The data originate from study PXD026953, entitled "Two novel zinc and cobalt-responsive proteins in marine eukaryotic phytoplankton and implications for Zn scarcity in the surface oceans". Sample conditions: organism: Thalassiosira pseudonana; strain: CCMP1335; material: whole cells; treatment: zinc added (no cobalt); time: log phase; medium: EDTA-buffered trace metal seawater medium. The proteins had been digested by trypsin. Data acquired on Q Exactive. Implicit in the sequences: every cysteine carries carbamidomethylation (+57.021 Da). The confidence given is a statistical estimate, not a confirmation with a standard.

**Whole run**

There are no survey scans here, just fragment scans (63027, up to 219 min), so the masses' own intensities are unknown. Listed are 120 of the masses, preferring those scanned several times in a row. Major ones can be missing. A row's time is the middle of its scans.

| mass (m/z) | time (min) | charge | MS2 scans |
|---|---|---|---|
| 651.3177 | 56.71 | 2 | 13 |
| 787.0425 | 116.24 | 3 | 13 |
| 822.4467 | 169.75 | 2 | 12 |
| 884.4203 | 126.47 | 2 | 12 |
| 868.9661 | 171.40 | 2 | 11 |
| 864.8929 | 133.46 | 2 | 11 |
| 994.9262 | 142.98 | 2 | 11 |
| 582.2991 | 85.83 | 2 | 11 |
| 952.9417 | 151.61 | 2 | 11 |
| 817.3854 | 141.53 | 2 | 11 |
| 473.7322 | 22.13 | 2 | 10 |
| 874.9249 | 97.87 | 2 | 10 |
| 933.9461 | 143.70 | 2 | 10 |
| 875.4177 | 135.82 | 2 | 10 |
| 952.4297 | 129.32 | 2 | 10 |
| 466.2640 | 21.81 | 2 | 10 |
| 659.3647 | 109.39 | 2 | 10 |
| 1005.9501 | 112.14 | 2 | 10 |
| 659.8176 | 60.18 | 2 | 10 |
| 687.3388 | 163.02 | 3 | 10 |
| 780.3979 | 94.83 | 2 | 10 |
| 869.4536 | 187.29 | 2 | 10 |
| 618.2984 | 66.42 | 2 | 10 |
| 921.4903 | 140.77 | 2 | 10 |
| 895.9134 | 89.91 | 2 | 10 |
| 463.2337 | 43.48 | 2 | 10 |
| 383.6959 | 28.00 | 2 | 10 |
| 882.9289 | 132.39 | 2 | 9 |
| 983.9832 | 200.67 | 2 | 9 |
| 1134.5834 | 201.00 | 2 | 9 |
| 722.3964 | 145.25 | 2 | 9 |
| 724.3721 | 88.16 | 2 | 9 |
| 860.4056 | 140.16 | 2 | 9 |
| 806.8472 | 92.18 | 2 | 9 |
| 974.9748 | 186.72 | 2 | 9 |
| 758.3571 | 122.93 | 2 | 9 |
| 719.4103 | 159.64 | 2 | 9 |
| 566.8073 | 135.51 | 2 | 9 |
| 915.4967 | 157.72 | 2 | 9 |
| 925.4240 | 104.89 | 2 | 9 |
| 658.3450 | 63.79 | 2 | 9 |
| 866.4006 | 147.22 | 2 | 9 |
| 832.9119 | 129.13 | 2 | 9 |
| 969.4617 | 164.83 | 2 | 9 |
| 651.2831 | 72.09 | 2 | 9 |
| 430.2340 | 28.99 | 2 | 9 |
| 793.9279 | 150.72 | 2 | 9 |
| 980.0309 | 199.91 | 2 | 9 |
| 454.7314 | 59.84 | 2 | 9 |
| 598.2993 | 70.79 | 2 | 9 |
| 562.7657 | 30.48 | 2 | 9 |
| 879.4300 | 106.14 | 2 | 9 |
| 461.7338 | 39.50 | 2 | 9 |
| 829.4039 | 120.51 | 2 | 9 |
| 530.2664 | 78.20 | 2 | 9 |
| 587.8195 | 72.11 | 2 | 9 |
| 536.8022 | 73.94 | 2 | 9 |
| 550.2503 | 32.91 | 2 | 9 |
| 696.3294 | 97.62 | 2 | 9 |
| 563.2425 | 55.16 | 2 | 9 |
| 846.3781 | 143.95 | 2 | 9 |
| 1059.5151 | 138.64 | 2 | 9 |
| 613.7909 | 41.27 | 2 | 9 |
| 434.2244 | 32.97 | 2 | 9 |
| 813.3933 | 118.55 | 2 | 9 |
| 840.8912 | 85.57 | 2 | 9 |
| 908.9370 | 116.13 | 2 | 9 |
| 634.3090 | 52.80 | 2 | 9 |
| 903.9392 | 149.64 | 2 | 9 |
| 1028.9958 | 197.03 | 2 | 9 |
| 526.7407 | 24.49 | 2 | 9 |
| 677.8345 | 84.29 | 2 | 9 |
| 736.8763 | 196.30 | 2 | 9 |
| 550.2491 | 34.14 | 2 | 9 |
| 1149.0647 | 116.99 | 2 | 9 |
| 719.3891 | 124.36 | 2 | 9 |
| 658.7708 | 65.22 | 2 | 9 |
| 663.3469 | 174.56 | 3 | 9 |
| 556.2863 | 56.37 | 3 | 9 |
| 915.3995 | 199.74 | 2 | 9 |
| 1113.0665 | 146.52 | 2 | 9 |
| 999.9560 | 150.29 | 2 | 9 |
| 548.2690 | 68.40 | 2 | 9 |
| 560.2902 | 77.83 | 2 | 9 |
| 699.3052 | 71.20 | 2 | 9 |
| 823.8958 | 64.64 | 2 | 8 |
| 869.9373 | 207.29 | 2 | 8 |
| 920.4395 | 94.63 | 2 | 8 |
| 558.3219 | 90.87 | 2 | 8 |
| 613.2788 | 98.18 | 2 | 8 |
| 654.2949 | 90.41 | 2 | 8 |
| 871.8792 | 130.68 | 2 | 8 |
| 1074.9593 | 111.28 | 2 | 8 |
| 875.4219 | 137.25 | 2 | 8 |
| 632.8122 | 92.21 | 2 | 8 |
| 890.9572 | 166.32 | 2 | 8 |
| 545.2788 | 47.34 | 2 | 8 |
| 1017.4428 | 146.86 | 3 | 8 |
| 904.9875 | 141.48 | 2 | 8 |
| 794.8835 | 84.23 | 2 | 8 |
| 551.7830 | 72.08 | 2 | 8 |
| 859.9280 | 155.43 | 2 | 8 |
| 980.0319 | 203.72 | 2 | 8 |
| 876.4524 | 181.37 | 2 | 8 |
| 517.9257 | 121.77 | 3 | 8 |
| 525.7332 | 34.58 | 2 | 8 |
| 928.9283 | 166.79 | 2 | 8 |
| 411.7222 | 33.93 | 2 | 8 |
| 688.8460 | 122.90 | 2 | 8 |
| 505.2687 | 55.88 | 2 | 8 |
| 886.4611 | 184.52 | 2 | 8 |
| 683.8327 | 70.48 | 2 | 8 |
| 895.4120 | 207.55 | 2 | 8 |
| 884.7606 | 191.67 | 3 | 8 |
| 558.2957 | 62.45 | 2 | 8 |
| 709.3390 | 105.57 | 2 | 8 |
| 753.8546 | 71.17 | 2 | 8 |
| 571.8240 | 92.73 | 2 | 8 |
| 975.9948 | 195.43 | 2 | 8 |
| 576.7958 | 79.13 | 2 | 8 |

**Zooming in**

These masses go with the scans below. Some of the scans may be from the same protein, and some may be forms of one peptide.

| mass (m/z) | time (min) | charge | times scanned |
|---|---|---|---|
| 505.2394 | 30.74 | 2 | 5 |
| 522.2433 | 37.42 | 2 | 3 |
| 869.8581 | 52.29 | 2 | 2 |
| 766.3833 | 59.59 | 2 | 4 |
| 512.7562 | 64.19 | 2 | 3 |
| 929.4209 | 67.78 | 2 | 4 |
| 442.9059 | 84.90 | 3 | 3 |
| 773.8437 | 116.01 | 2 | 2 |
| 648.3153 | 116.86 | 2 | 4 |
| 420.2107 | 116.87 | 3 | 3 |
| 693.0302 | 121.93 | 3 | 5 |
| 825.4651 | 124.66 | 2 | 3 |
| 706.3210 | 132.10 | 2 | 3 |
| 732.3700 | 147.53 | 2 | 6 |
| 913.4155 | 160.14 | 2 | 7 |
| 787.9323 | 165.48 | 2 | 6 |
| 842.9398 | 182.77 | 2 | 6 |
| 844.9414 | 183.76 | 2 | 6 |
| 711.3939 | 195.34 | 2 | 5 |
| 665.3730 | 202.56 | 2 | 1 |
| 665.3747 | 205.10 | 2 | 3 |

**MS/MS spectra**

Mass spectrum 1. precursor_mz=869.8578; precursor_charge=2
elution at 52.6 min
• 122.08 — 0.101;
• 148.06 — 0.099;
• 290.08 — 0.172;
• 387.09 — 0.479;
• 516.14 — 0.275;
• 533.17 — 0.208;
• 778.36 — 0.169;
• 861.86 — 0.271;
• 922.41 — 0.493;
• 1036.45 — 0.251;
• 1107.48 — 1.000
Suggested sequence: QDCEVANGSDCGGITR [probable, 90%]
Peak assignments: int. CE 290.08, b3-NH3 387.09, b4-NH3 516.14, b4 533.17, y7 778.36, y9 922.41, y10 1036.45, y11 1107.48

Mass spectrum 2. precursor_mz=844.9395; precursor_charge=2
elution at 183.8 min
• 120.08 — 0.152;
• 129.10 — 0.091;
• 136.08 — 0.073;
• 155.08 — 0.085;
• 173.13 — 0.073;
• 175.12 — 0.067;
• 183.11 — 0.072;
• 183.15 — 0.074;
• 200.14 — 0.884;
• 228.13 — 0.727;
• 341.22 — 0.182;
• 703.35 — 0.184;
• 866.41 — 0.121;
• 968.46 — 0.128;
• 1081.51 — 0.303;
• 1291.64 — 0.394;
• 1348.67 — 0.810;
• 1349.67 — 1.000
Suggested sequence: NLIGPLNTYWENVR [secure, 99%]
Peak assignments: Imm-Y 136.08, int. GP 155.08, y1 175.12, a2 200.14, b2 228.13, b3 341.22, y5 703.35, y6 866.41, y8 1081.51, y10 1291.64, y11 1348.67

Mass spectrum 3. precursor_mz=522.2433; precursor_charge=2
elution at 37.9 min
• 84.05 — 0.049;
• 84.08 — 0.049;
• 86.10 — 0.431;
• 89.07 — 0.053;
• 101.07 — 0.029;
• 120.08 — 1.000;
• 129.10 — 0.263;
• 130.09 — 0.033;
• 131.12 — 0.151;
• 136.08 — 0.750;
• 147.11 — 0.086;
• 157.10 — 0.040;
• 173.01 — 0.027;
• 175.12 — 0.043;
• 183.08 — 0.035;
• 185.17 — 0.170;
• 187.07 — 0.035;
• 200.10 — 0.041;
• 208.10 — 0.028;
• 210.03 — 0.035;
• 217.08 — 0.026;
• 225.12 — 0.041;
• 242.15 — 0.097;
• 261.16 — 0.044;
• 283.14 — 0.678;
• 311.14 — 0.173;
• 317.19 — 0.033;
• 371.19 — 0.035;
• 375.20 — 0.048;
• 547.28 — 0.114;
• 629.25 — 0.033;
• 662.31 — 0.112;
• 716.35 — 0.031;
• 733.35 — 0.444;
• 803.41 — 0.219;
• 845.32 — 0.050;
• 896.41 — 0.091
Suggested sequence: FYADTANNK [secure, 99%]
Peak assignments: Imm-K-NH3 84.08, Imm-F 120.08, y1-H2O 129.10, y1-NH3 130.09, Imm-Y 136.08, y1 147.11, int. AD 187.07, int. DT 217.08, y2 261.16, a2 283.14, b2 311.14, y3 375.20, y5 547.28, y6 662.31, y7 733.35, y8 896.41

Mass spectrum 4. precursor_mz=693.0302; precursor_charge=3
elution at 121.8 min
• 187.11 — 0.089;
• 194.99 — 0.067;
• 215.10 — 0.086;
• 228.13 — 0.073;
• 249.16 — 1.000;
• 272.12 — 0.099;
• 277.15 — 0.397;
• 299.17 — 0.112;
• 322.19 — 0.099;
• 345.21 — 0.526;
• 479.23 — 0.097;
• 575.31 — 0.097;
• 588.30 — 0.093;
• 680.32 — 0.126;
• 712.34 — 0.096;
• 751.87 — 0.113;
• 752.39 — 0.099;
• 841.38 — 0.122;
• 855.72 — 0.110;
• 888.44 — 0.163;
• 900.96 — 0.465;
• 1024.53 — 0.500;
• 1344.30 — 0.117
Suggested sequence: YLANLAVNGHPPELGADPTK [probable, 90%]
Peak assignments: int. NL 228.13, a2 249.16, b2 277.15, y3 345.21, b5 575.31, y6 588.30, y15 2+ 751.87, y18 2+ 900.96, y10 1024.53

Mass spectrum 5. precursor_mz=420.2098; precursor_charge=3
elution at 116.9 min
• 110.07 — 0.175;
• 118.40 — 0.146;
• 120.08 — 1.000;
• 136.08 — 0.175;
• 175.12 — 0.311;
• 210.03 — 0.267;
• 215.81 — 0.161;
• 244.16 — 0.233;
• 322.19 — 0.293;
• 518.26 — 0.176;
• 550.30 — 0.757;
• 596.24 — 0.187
Suggested sequence: QAHDSGIDIFR [probable, 90%]
Peak assignments: Imm-H 110.07, Imm-F 120.08, y1 175.12, y2 322.19, y4 550.30, b6 596.24

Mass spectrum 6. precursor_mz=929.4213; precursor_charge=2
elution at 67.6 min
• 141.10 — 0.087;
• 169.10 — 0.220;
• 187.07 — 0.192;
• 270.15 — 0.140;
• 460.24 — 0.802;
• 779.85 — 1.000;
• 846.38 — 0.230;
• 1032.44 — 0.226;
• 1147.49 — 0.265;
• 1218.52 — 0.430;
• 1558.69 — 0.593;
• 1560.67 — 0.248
Suggested sequence: DAIPATAADGEGEAEPTDK [probable, 90%]
Peak assignments: int. PA-CO 141.10, int. PA 169.10, b2 187.07, int. PAT 270.15, y4 460.24, y16 2+ 779.85, y8 846.38, y10 1032.44, y11 1147.49, y12 1218.52, y16 1558.69

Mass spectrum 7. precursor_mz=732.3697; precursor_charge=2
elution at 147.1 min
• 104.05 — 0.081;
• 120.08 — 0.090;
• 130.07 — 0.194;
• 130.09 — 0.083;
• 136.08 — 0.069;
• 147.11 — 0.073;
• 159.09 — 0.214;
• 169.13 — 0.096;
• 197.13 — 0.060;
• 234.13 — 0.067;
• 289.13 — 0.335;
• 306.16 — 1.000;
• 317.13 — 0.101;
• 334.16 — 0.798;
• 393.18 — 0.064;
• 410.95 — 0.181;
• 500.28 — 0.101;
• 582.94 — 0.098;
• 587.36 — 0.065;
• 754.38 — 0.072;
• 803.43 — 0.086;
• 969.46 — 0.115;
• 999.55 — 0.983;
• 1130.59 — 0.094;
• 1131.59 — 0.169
Suggested sequence: WFMPVTDQNVVK [probable, 90%]
Peak assignments: Imm-M 104.05, Imm-F 120.08, y1-NH3 130.09, y1 147.11, Imm-W 159.09, int. PV-CO 169.13, int. PV 197.13, a2 306.16, b2 334.16, y9 2+ 500.28, y5 587.36, y7 803.43, y9 999.55, y10 1130.59

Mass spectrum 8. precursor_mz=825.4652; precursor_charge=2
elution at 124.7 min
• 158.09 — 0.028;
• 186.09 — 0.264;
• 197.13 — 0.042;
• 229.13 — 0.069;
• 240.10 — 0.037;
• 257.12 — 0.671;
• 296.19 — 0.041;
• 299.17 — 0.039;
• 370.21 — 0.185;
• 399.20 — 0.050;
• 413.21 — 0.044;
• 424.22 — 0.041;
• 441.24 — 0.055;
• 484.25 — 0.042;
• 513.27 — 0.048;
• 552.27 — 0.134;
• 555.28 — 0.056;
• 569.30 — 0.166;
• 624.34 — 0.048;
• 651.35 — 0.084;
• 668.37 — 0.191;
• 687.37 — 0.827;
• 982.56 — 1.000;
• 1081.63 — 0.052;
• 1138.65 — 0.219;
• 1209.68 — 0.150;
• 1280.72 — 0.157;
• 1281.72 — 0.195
Suggested sequence: NAAIAAGVPVVPGSDALK [probable, 90%]
Peak assignments: a2 158.09, b2 186.09, int. VP 197.13, a3 229.13, b3-NH3 240.10, b3 257.12, int. VPV 296.19, int. AAGV 299.17, b4 370.21, b5-NH3 424.22, b5 441.24, b7-NH3 552.27, b7 569.30, b8-NH3 651.35, b8 668.37, y7 687.37, y10 982.56, y11 1081.63, y12 1138.65, y13 1209.68, y14 1280.72, y14 isotope 1281.72

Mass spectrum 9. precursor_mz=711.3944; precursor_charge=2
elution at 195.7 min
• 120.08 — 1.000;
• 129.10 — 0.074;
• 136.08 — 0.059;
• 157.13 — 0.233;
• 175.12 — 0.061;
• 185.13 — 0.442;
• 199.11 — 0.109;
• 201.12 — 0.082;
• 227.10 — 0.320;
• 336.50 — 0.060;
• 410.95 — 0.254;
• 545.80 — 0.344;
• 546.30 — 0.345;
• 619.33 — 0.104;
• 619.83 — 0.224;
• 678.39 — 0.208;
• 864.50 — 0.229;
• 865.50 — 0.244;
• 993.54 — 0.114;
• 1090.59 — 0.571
Suggested sequence: LAFPESVVQYLR [secure, 99%]
Peak assignments: Imm-F 120.08, Imm-Y 136.08, a2 157.13, y1 175.12, b2 185.13, int. PE-CO 199.11, int. PE 227.10, y9 2+ 545.80, y9 2+ isotope 546.30, y10 2+ 619.33, y5 678.39, y7 864.50, y7 isotope 865.50, y8 993.54, y9 1090.59

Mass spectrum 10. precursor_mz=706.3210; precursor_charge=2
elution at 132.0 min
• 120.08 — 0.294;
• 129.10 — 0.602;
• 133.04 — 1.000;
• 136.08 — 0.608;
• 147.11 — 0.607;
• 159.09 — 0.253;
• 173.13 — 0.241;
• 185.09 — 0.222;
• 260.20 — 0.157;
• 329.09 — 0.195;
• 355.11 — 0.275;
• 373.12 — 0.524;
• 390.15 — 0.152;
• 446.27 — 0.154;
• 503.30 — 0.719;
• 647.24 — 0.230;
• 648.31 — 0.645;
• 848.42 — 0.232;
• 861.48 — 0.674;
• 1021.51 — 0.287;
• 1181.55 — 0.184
Suggested sequence: ETCCSSALGWLK [secure, 99%]
Peak assignments: y1-H2O 129.10, Imm-C(cam) 133.04, y1 147.11, Imm-W 159.09, y2 260.20, b3-H2O 373.12, y3 446.27, y4 503.30, y8 861.48, y9 1021.51, y10 1181.55

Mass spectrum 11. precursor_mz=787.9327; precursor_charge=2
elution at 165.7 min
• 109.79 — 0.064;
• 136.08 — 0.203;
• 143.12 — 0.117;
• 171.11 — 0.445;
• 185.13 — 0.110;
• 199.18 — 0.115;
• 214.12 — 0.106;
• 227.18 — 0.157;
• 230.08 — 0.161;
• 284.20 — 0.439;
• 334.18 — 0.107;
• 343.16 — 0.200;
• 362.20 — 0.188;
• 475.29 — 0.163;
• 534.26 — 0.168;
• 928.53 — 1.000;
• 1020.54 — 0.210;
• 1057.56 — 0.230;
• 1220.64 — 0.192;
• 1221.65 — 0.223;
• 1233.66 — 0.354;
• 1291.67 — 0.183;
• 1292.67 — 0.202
Suggested sequence: VAIAYEPVWAIGTGK [secure, 99%]
Peak assignments: Imm-Y 136.08, a2 143.12, b2 171.11, int. AI 185.13, b3 284.20, y4 362.20, y5 475.29, y9 928.53, y10 1057.56, y11 1220.64, y11 isotope 1221.65, y12 1291.67, y12 isotope 1292.67

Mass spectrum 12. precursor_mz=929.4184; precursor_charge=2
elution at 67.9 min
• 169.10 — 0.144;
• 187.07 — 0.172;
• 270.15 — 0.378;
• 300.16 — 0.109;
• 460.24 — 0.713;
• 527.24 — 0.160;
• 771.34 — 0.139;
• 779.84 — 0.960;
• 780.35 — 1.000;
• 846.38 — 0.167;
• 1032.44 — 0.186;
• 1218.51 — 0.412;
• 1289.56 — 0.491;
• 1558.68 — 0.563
Same precursor as scan 6 and at about the same time. The peaks in common include that scan's b2, y4, y8, y10, y12, y16 and y16 2+.
Suggested sequence: DAIPATAADGEGEAEPTDK [probable, 90%]
Peak assignments: int. PA 169.10, b2 187.07, int. PAT 270.15, b3 300.16, y4 460.24, int. PATAAD 527.24, y7-H2O 771.34, y16 2+ 779.84, y16 2+ isotope 780.35, y8 846.38, y10 1032.44, y12 1218.51, y13 1289.56, y16 1558.68

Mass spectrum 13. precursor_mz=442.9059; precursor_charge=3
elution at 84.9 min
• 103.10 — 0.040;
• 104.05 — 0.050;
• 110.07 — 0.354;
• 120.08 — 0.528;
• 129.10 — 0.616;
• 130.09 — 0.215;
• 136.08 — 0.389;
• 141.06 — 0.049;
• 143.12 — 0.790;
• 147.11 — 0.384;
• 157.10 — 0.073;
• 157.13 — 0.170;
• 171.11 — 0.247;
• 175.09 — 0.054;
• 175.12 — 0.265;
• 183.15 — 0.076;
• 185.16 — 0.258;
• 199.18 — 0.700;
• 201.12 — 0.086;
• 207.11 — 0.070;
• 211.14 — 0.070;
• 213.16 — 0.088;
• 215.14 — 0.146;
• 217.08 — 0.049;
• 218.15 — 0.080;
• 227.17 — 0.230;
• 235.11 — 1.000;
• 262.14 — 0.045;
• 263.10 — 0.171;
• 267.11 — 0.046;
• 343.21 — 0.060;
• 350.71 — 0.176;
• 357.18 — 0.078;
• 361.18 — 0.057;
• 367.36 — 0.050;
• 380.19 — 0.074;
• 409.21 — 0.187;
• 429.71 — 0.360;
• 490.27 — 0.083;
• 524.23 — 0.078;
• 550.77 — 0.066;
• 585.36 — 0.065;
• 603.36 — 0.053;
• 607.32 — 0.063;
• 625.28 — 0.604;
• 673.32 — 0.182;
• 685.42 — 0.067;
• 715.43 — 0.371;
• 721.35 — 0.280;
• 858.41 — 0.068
Suggested sequence: ILLEHGPEGYAK [secure, 99%]
Peak assignments: Imm-H 110.07, y1-H2O 129.10, y1-NH3 130.09, Imm-Y 136.08, y1 147.11, a2 199.18, y2-NH3 201.12, y2 218.15, b2 227.17, y7 2+ 361.18, int. LEH 380.19, y8 2+ 429.71, y10 2+ 550.77, y11 2+ 607.32, y7 721.35, y8 858.41

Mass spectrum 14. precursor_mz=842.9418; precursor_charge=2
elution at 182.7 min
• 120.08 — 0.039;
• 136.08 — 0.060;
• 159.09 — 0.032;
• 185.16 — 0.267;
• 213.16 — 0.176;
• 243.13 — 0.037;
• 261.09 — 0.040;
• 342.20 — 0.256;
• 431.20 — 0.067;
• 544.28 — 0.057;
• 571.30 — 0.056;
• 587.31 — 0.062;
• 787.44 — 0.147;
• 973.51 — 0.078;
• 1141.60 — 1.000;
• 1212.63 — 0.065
Suggested sequence: VIEMAPAWSLPDSLR [secure, 99%]
Peak assignments: Imm-W 159.09, a2 185.16, b2 213.16, int. IE 243.13, int. EM 261.09, b3 342.20, b5 544.28, y10 2+ 571.30, y5 587.31, y7 787.44, y8 973.51, y10 1141.60, y11 1212.63

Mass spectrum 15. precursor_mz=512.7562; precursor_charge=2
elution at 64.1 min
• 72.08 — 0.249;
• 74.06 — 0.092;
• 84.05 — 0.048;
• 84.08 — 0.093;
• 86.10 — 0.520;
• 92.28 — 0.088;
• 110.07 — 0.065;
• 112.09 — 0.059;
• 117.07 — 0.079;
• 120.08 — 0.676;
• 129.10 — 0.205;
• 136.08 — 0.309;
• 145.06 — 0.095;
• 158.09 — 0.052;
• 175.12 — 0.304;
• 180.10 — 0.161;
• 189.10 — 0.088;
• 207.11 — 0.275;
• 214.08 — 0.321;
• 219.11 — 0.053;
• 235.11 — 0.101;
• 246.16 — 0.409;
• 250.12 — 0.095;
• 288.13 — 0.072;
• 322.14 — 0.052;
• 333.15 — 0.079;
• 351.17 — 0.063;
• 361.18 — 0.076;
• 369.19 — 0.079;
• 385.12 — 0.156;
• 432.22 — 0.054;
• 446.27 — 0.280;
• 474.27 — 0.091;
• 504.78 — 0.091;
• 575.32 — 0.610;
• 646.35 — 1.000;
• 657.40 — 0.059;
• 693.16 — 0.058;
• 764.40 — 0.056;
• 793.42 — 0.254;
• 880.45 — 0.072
Suggested sequence: GSSFAETVAR [secure, 99%]
Peak assignments: Imm-V 72.08, Imm-T 74.06, Imm-E-H2O 84.05, Imm-R-NH3 112.09, a2 117.07, Imm-F 120.08, b2 145.06, y1-NH3 158.09, y1 175.12, int. SF-CO 207.11, b3-H2O 214.08, int. FA 219.11, int. SF 235.11, y2 246.16, int. SSF 322.14, y4 446.27, y5 575.32, y6 646.35, y7 793.42, y8 880.45

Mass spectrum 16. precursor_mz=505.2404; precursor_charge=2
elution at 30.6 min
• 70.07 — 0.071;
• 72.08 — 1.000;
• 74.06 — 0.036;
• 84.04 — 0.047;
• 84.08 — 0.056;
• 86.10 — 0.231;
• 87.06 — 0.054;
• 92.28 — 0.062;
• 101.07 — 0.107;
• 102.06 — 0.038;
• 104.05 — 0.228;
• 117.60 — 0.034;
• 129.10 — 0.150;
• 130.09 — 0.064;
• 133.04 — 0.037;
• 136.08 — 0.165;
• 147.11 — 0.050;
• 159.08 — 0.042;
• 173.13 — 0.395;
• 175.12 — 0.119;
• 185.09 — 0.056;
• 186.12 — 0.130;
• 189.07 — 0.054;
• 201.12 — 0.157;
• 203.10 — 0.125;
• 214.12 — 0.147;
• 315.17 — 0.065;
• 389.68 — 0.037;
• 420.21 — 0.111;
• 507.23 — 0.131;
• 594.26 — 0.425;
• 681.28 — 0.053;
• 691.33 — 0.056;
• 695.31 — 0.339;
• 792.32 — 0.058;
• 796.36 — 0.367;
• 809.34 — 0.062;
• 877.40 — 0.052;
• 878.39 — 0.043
Suggested sequence: GGVTTSSGGMR [secure, 99%]
Peak assignments: Imm-V 72.08, Imm-T 74.06, a2 87.06, Imm-M 104.05, int. VT-CO 173.13, y1 175.12, int. TT-H2O 185.09, a3 186.12, int. GM 189.07, int. VT 201.12, int. TT 203.10, b3 214.12, b4 315.17, y8-H2O 2+ 389.68, y4 420.21, y5 507.23, y6 594.26, y7 695.31, y8 796.36

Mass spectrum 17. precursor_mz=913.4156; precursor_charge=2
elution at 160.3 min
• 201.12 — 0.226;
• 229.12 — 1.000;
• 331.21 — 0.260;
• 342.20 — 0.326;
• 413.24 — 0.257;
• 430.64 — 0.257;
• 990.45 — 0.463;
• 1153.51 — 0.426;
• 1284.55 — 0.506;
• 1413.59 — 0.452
Suggested sequence: DILAEMYDQETADGVR [probable, 90%]
Peak assignments: a2 201.12, b2 229.12, y3 331.21, b3 342.20, b4 413.24, y9 990.45, y10 1153.51, y11 1284.55, y12 1413.59

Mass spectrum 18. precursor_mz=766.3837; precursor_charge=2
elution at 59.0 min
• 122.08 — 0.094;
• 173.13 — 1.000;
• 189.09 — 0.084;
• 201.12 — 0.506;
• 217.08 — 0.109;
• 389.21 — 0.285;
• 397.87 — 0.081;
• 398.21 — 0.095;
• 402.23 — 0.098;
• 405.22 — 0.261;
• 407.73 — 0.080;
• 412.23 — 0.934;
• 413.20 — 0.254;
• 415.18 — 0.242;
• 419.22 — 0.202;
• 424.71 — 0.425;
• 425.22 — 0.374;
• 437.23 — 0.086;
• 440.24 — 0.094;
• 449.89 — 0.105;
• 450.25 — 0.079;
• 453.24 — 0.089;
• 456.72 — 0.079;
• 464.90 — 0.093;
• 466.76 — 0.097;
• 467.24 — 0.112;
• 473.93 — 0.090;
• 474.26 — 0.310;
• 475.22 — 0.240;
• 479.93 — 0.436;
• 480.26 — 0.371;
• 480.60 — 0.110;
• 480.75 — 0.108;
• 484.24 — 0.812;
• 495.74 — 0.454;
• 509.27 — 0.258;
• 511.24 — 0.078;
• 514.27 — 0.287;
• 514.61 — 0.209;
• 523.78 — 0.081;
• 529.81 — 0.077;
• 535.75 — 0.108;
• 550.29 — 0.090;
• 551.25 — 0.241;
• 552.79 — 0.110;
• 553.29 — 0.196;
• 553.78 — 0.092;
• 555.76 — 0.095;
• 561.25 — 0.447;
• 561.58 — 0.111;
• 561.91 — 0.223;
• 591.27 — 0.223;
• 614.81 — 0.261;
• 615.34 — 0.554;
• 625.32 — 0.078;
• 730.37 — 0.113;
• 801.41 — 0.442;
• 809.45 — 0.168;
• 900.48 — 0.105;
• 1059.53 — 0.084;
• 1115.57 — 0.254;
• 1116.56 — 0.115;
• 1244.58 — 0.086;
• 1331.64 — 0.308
Suggested sequence: TVSEGGTVADPVGTNK [probable, 90%]
Peak assignments: a2 173.13, b2 201.12, y4 419.22, y6 615.34, y7 730.37, y8 801.41, y9 900.48, y12 1115.57, y14 1331.64

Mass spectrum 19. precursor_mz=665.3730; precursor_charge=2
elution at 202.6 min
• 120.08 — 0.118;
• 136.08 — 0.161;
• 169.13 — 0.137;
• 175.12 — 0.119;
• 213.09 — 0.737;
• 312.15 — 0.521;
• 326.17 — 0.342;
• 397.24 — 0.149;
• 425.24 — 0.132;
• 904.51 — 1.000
Suggested sequence: VPDIPFQMLLR selected as M+1 [favoured, 75%]; none of these [outside chance, 25%]
Peak assignments: Imm-F 120.08, a2 169.13, y1 175.12, int. PD 213.09, b3 312.15, int. PDI 326.17, a4 397.24, b4 425.24, y7 904.51

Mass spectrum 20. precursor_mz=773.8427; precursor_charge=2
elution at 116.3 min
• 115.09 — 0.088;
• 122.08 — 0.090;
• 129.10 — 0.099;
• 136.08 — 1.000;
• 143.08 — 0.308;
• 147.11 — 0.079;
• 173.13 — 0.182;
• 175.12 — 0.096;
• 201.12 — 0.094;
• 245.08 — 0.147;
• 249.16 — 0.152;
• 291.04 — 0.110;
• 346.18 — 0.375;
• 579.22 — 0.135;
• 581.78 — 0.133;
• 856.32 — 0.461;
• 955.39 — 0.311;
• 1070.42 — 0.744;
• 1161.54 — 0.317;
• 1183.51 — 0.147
Suggested sequence: LSYLDVNYCEDR [secure, 99%]
Peak assignments: Imm-Y 136.08, a2 173.13, y1 175.12, b2 201.12, int. ED 245.08, b3-H2O 346.18, y4 579.22, y6 856.32, y7 955.39, y8 1070.42, y9 1183.51

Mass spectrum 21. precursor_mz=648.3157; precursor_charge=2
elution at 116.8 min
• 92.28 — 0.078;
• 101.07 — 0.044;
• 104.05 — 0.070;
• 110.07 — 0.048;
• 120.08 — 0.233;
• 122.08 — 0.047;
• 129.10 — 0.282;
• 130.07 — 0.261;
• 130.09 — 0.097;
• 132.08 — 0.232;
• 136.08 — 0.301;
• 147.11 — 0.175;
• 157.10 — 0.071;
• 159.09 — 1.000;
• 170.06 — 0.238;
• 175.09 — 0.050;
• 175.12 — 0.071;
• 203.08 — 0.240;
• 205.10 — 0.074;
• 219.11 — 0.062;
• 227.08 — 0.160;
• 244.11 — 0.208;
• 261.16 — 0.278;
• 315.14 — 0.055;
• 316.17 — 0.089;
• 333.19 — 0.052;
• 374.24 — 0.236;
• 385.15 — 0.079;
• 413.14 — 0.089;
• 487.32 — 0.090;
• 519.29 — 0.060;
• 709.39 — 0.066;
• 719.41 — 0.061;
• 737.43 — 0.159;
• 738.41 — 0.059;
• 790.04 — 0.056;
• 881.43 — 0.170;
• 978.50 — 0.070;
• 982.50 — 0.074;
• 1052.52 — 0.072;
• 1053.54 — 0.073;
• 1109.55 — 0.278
Suggested sequence: WGADESYLLNK [secure, 99%]
Peak assignments: y1-H2O 129.10, y1-NH3 130.09, Imm-Y 136.08, y1 147.11, Imm-W 159.09, b2 244.11, y2 261.16, b3 315.14, y3 374.24, y4 487.32, y6-H2O 719.41, y6 737.43, y9 1052.52, y10 1109.55

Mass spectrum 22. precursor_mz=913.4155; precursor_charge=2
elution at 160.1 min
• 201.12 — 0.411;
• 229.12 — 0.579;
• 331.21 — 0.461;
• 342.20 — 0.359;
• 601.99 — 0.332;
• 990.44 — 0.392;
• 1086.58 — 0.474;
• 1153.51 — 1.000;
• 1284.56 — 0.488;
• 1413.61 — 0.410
Same precursor as scan 17 and at about the same time. Shared peaks include that scan's b2, b3, y3, y9, y10, y11 and y12.
Suggested sequence: DILAEMYDQETADGVR [probable, 90%]
Peak assignments: a2 201.12, b2 229.12, y3 331.21, b3 342.20, y9 990.44, y10 1153.51, y11 1284.56, y12 1413.61

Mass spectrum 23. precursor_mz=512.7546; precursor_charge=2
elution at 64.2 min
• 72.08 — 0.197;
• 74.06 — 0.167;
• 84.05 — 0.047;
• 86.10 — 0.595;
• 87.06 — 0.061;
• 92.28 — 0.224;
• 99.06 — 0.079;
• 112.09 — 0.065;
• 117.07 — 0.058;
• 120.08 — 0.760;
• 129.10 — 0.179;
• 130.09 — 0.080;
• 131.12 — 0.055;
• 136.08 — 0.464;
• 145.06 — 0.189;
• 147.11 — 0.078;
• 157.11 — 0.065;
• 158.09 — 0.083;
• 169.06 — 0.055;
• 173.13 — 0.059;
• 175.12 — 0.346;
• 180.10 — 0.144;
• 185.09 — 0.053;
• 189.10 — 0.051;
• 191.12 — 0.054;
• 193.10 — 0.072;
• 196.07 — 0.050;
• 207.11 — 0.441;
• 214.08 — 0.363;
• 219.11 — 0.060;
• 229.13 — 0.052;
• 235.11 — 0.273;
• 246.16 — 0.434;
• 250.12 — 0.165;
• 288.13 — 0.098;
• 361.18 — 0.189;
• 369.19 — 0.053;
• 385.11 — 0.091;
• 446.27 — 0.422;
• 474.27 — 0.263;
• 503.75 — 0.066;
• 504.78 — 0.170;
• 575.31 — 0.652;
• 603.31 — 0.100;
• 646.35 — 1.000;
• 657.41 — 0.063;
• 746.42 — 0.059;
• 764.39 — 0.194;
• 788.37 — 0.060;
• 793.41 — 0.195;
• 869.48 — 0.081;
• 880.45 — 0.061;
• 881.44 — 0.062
Same precursor as scan 15 and at about the same time. Shared peaks include scan 15's b2, y1, y2, y4, y5, y6, y7 and y8.
Suggested sequence: GSSFAETVAR [secure, 99%]
Peak assignments: Imm-V 72.08, Imm-T 74.06, Imm-E-H2O 84.05, Imm-R-NH3 112.09, a2 117.07, Imm-F 120.08, b2 145.06, y1-H2O 157.11, y1-NH3 158.09, y1 175.12, int. FA-CO 191.12, int. SF-CO 207.11, b3-H2O 214.08, int. FA 219.11, y2-NH3 229.13, int. SF 235.11, y2 246.16, y4 446.27, parent-H2O 2+ 503.75, y5 575.31, y6 646.35, y7 793.41, y8 880.45, y8 isotope 881.44

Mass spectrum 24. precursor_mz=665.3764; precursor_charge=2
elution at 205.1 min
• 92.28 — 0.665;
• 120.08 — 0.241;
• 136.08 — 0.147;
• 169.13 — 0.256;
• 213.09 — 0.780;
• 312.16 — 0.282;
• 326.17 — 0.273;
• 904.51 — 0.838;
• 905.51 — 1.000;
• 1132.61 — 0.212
Suggested sequence: VPDIPFQMLLR selected as M+1 [probable, 85%]; none of these [outside chance, 15%]
Peak assignments: Imm-F 120.08, a2 169.13, b3 312.16, int. PDI 326.17, y7 904.51, y7 isotope 905.51, y9 1132.61

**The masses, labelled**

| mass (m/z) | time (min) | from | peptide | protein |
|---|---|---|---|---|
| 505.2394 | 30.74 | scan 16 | GGVTTSSGGMR | Pyruvate carboxylase (B8CE42) |
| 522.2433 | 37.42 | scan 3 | FYADTANNK | Copper induced cell-surface protein (B8CAV0) |
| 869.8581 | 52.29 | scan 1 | QDCEVANGSDCGGITR | a variant or close relative of Copper induced cell-surface protein (B8CAV0) |
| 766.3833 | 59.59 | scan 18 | TVSEGGTVADPVGTNK | Copper induced cell-surface protein (B8CAV0) |
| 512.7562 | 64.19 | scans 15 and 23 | GSSFAETVAR | Pyruvate carboxylase (B8CE42) |
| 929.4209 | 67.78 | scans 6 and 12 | DAIPATAADGEGEAEPTDK | Copper induced cell-surface protein (B8CAV0) |
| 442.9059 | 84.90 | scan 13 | ILLEHGPEGYAK | Pyruvate carboxylase (B8CE42) |
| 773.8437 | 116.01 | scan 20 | LSYLDVNYCEDR | Copper induced cell-surface protein (B8CAV0) |
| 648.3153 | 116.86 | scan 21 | WGADESYLLNK | Pyruvate carboxylase (B8CE42) |
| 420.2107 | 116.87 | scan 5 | QAHDSGIDIFR | Pyruvate carboxylase (B8CE42) |
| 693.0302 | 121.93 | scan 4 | YLANLAVNGHPPELGADPTK | Pyruvate carboxylase (B8CE42) |
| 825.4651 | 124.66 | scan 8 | NAAIAAGVPVVPGSDALK | Pyruvate carboxylase (B8CE42) |
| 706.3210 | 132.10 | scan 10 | ETCCSSALGWLK | Copper induced cell-surface protein (B8CAV0) |
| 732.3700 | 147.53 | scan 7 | WFMPVTDQNVVK | Pyruvate carboxylase (B8CE42) |
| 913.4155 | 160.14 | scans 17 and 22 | DILAEMYDQETADGVR | TPI1 |
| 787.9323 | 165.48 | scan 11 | VAIAYEPVWAIGTGK | TPI1 |
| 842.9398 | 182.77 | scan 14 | VIEMAPAWSLPDSLR | Pyruvate carboxylase (B8CE42) |
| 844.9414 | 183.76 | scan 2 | NLIGPLNTYWENVR | Pyruvate carboxylase (B8CE42) |
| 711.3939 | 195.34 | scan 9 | LAFPESVVQYLR | Pyruvate carboxylase (B8CE42) |
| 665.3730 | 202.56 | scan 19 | VPDIPFQMLLR selected as M+1 (uncertain) | Pyruvate carboxylase (B8CE42), if the peptide is right |
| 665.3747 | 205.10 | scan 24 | VPDIPFQMLLR selected as M+1 | Pyruvate carboxylase (B8CE42) |

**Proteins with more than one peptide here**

- Scans 1, 3, 6, 10, 12, 18 and 20: 6 peptides of Copper induced cell-surface protein (THAPSDRAFT_24571, B8CAV0, Thalassiosira pseudonana) or of its close relatives.
- Scans 2, 4, 5, 7, 8, 9, 13, 14, 15, 16, 21, 23 and 24: 12 peptides of Pyruvate carboxylase (THAPSDRAFT_269908, B8CE42, Thalassiosira pseudonana). These scans cover residues 38-48, 119-136, 235-249, 393-402, 466-485, 509-519, 521-532, 611-621, 642-652, 806-819, 913-924 and 1063-1074 of its 1155 residues. Scan 19 may belong here too.
- Scans 11, 17 and 22: 2 peptides of Triosephosphate isomerase (TPI1, B8C5E1, Thalassiosira pseudonana). These scans cover residues 190-204 and 220-235 of its 281 residues.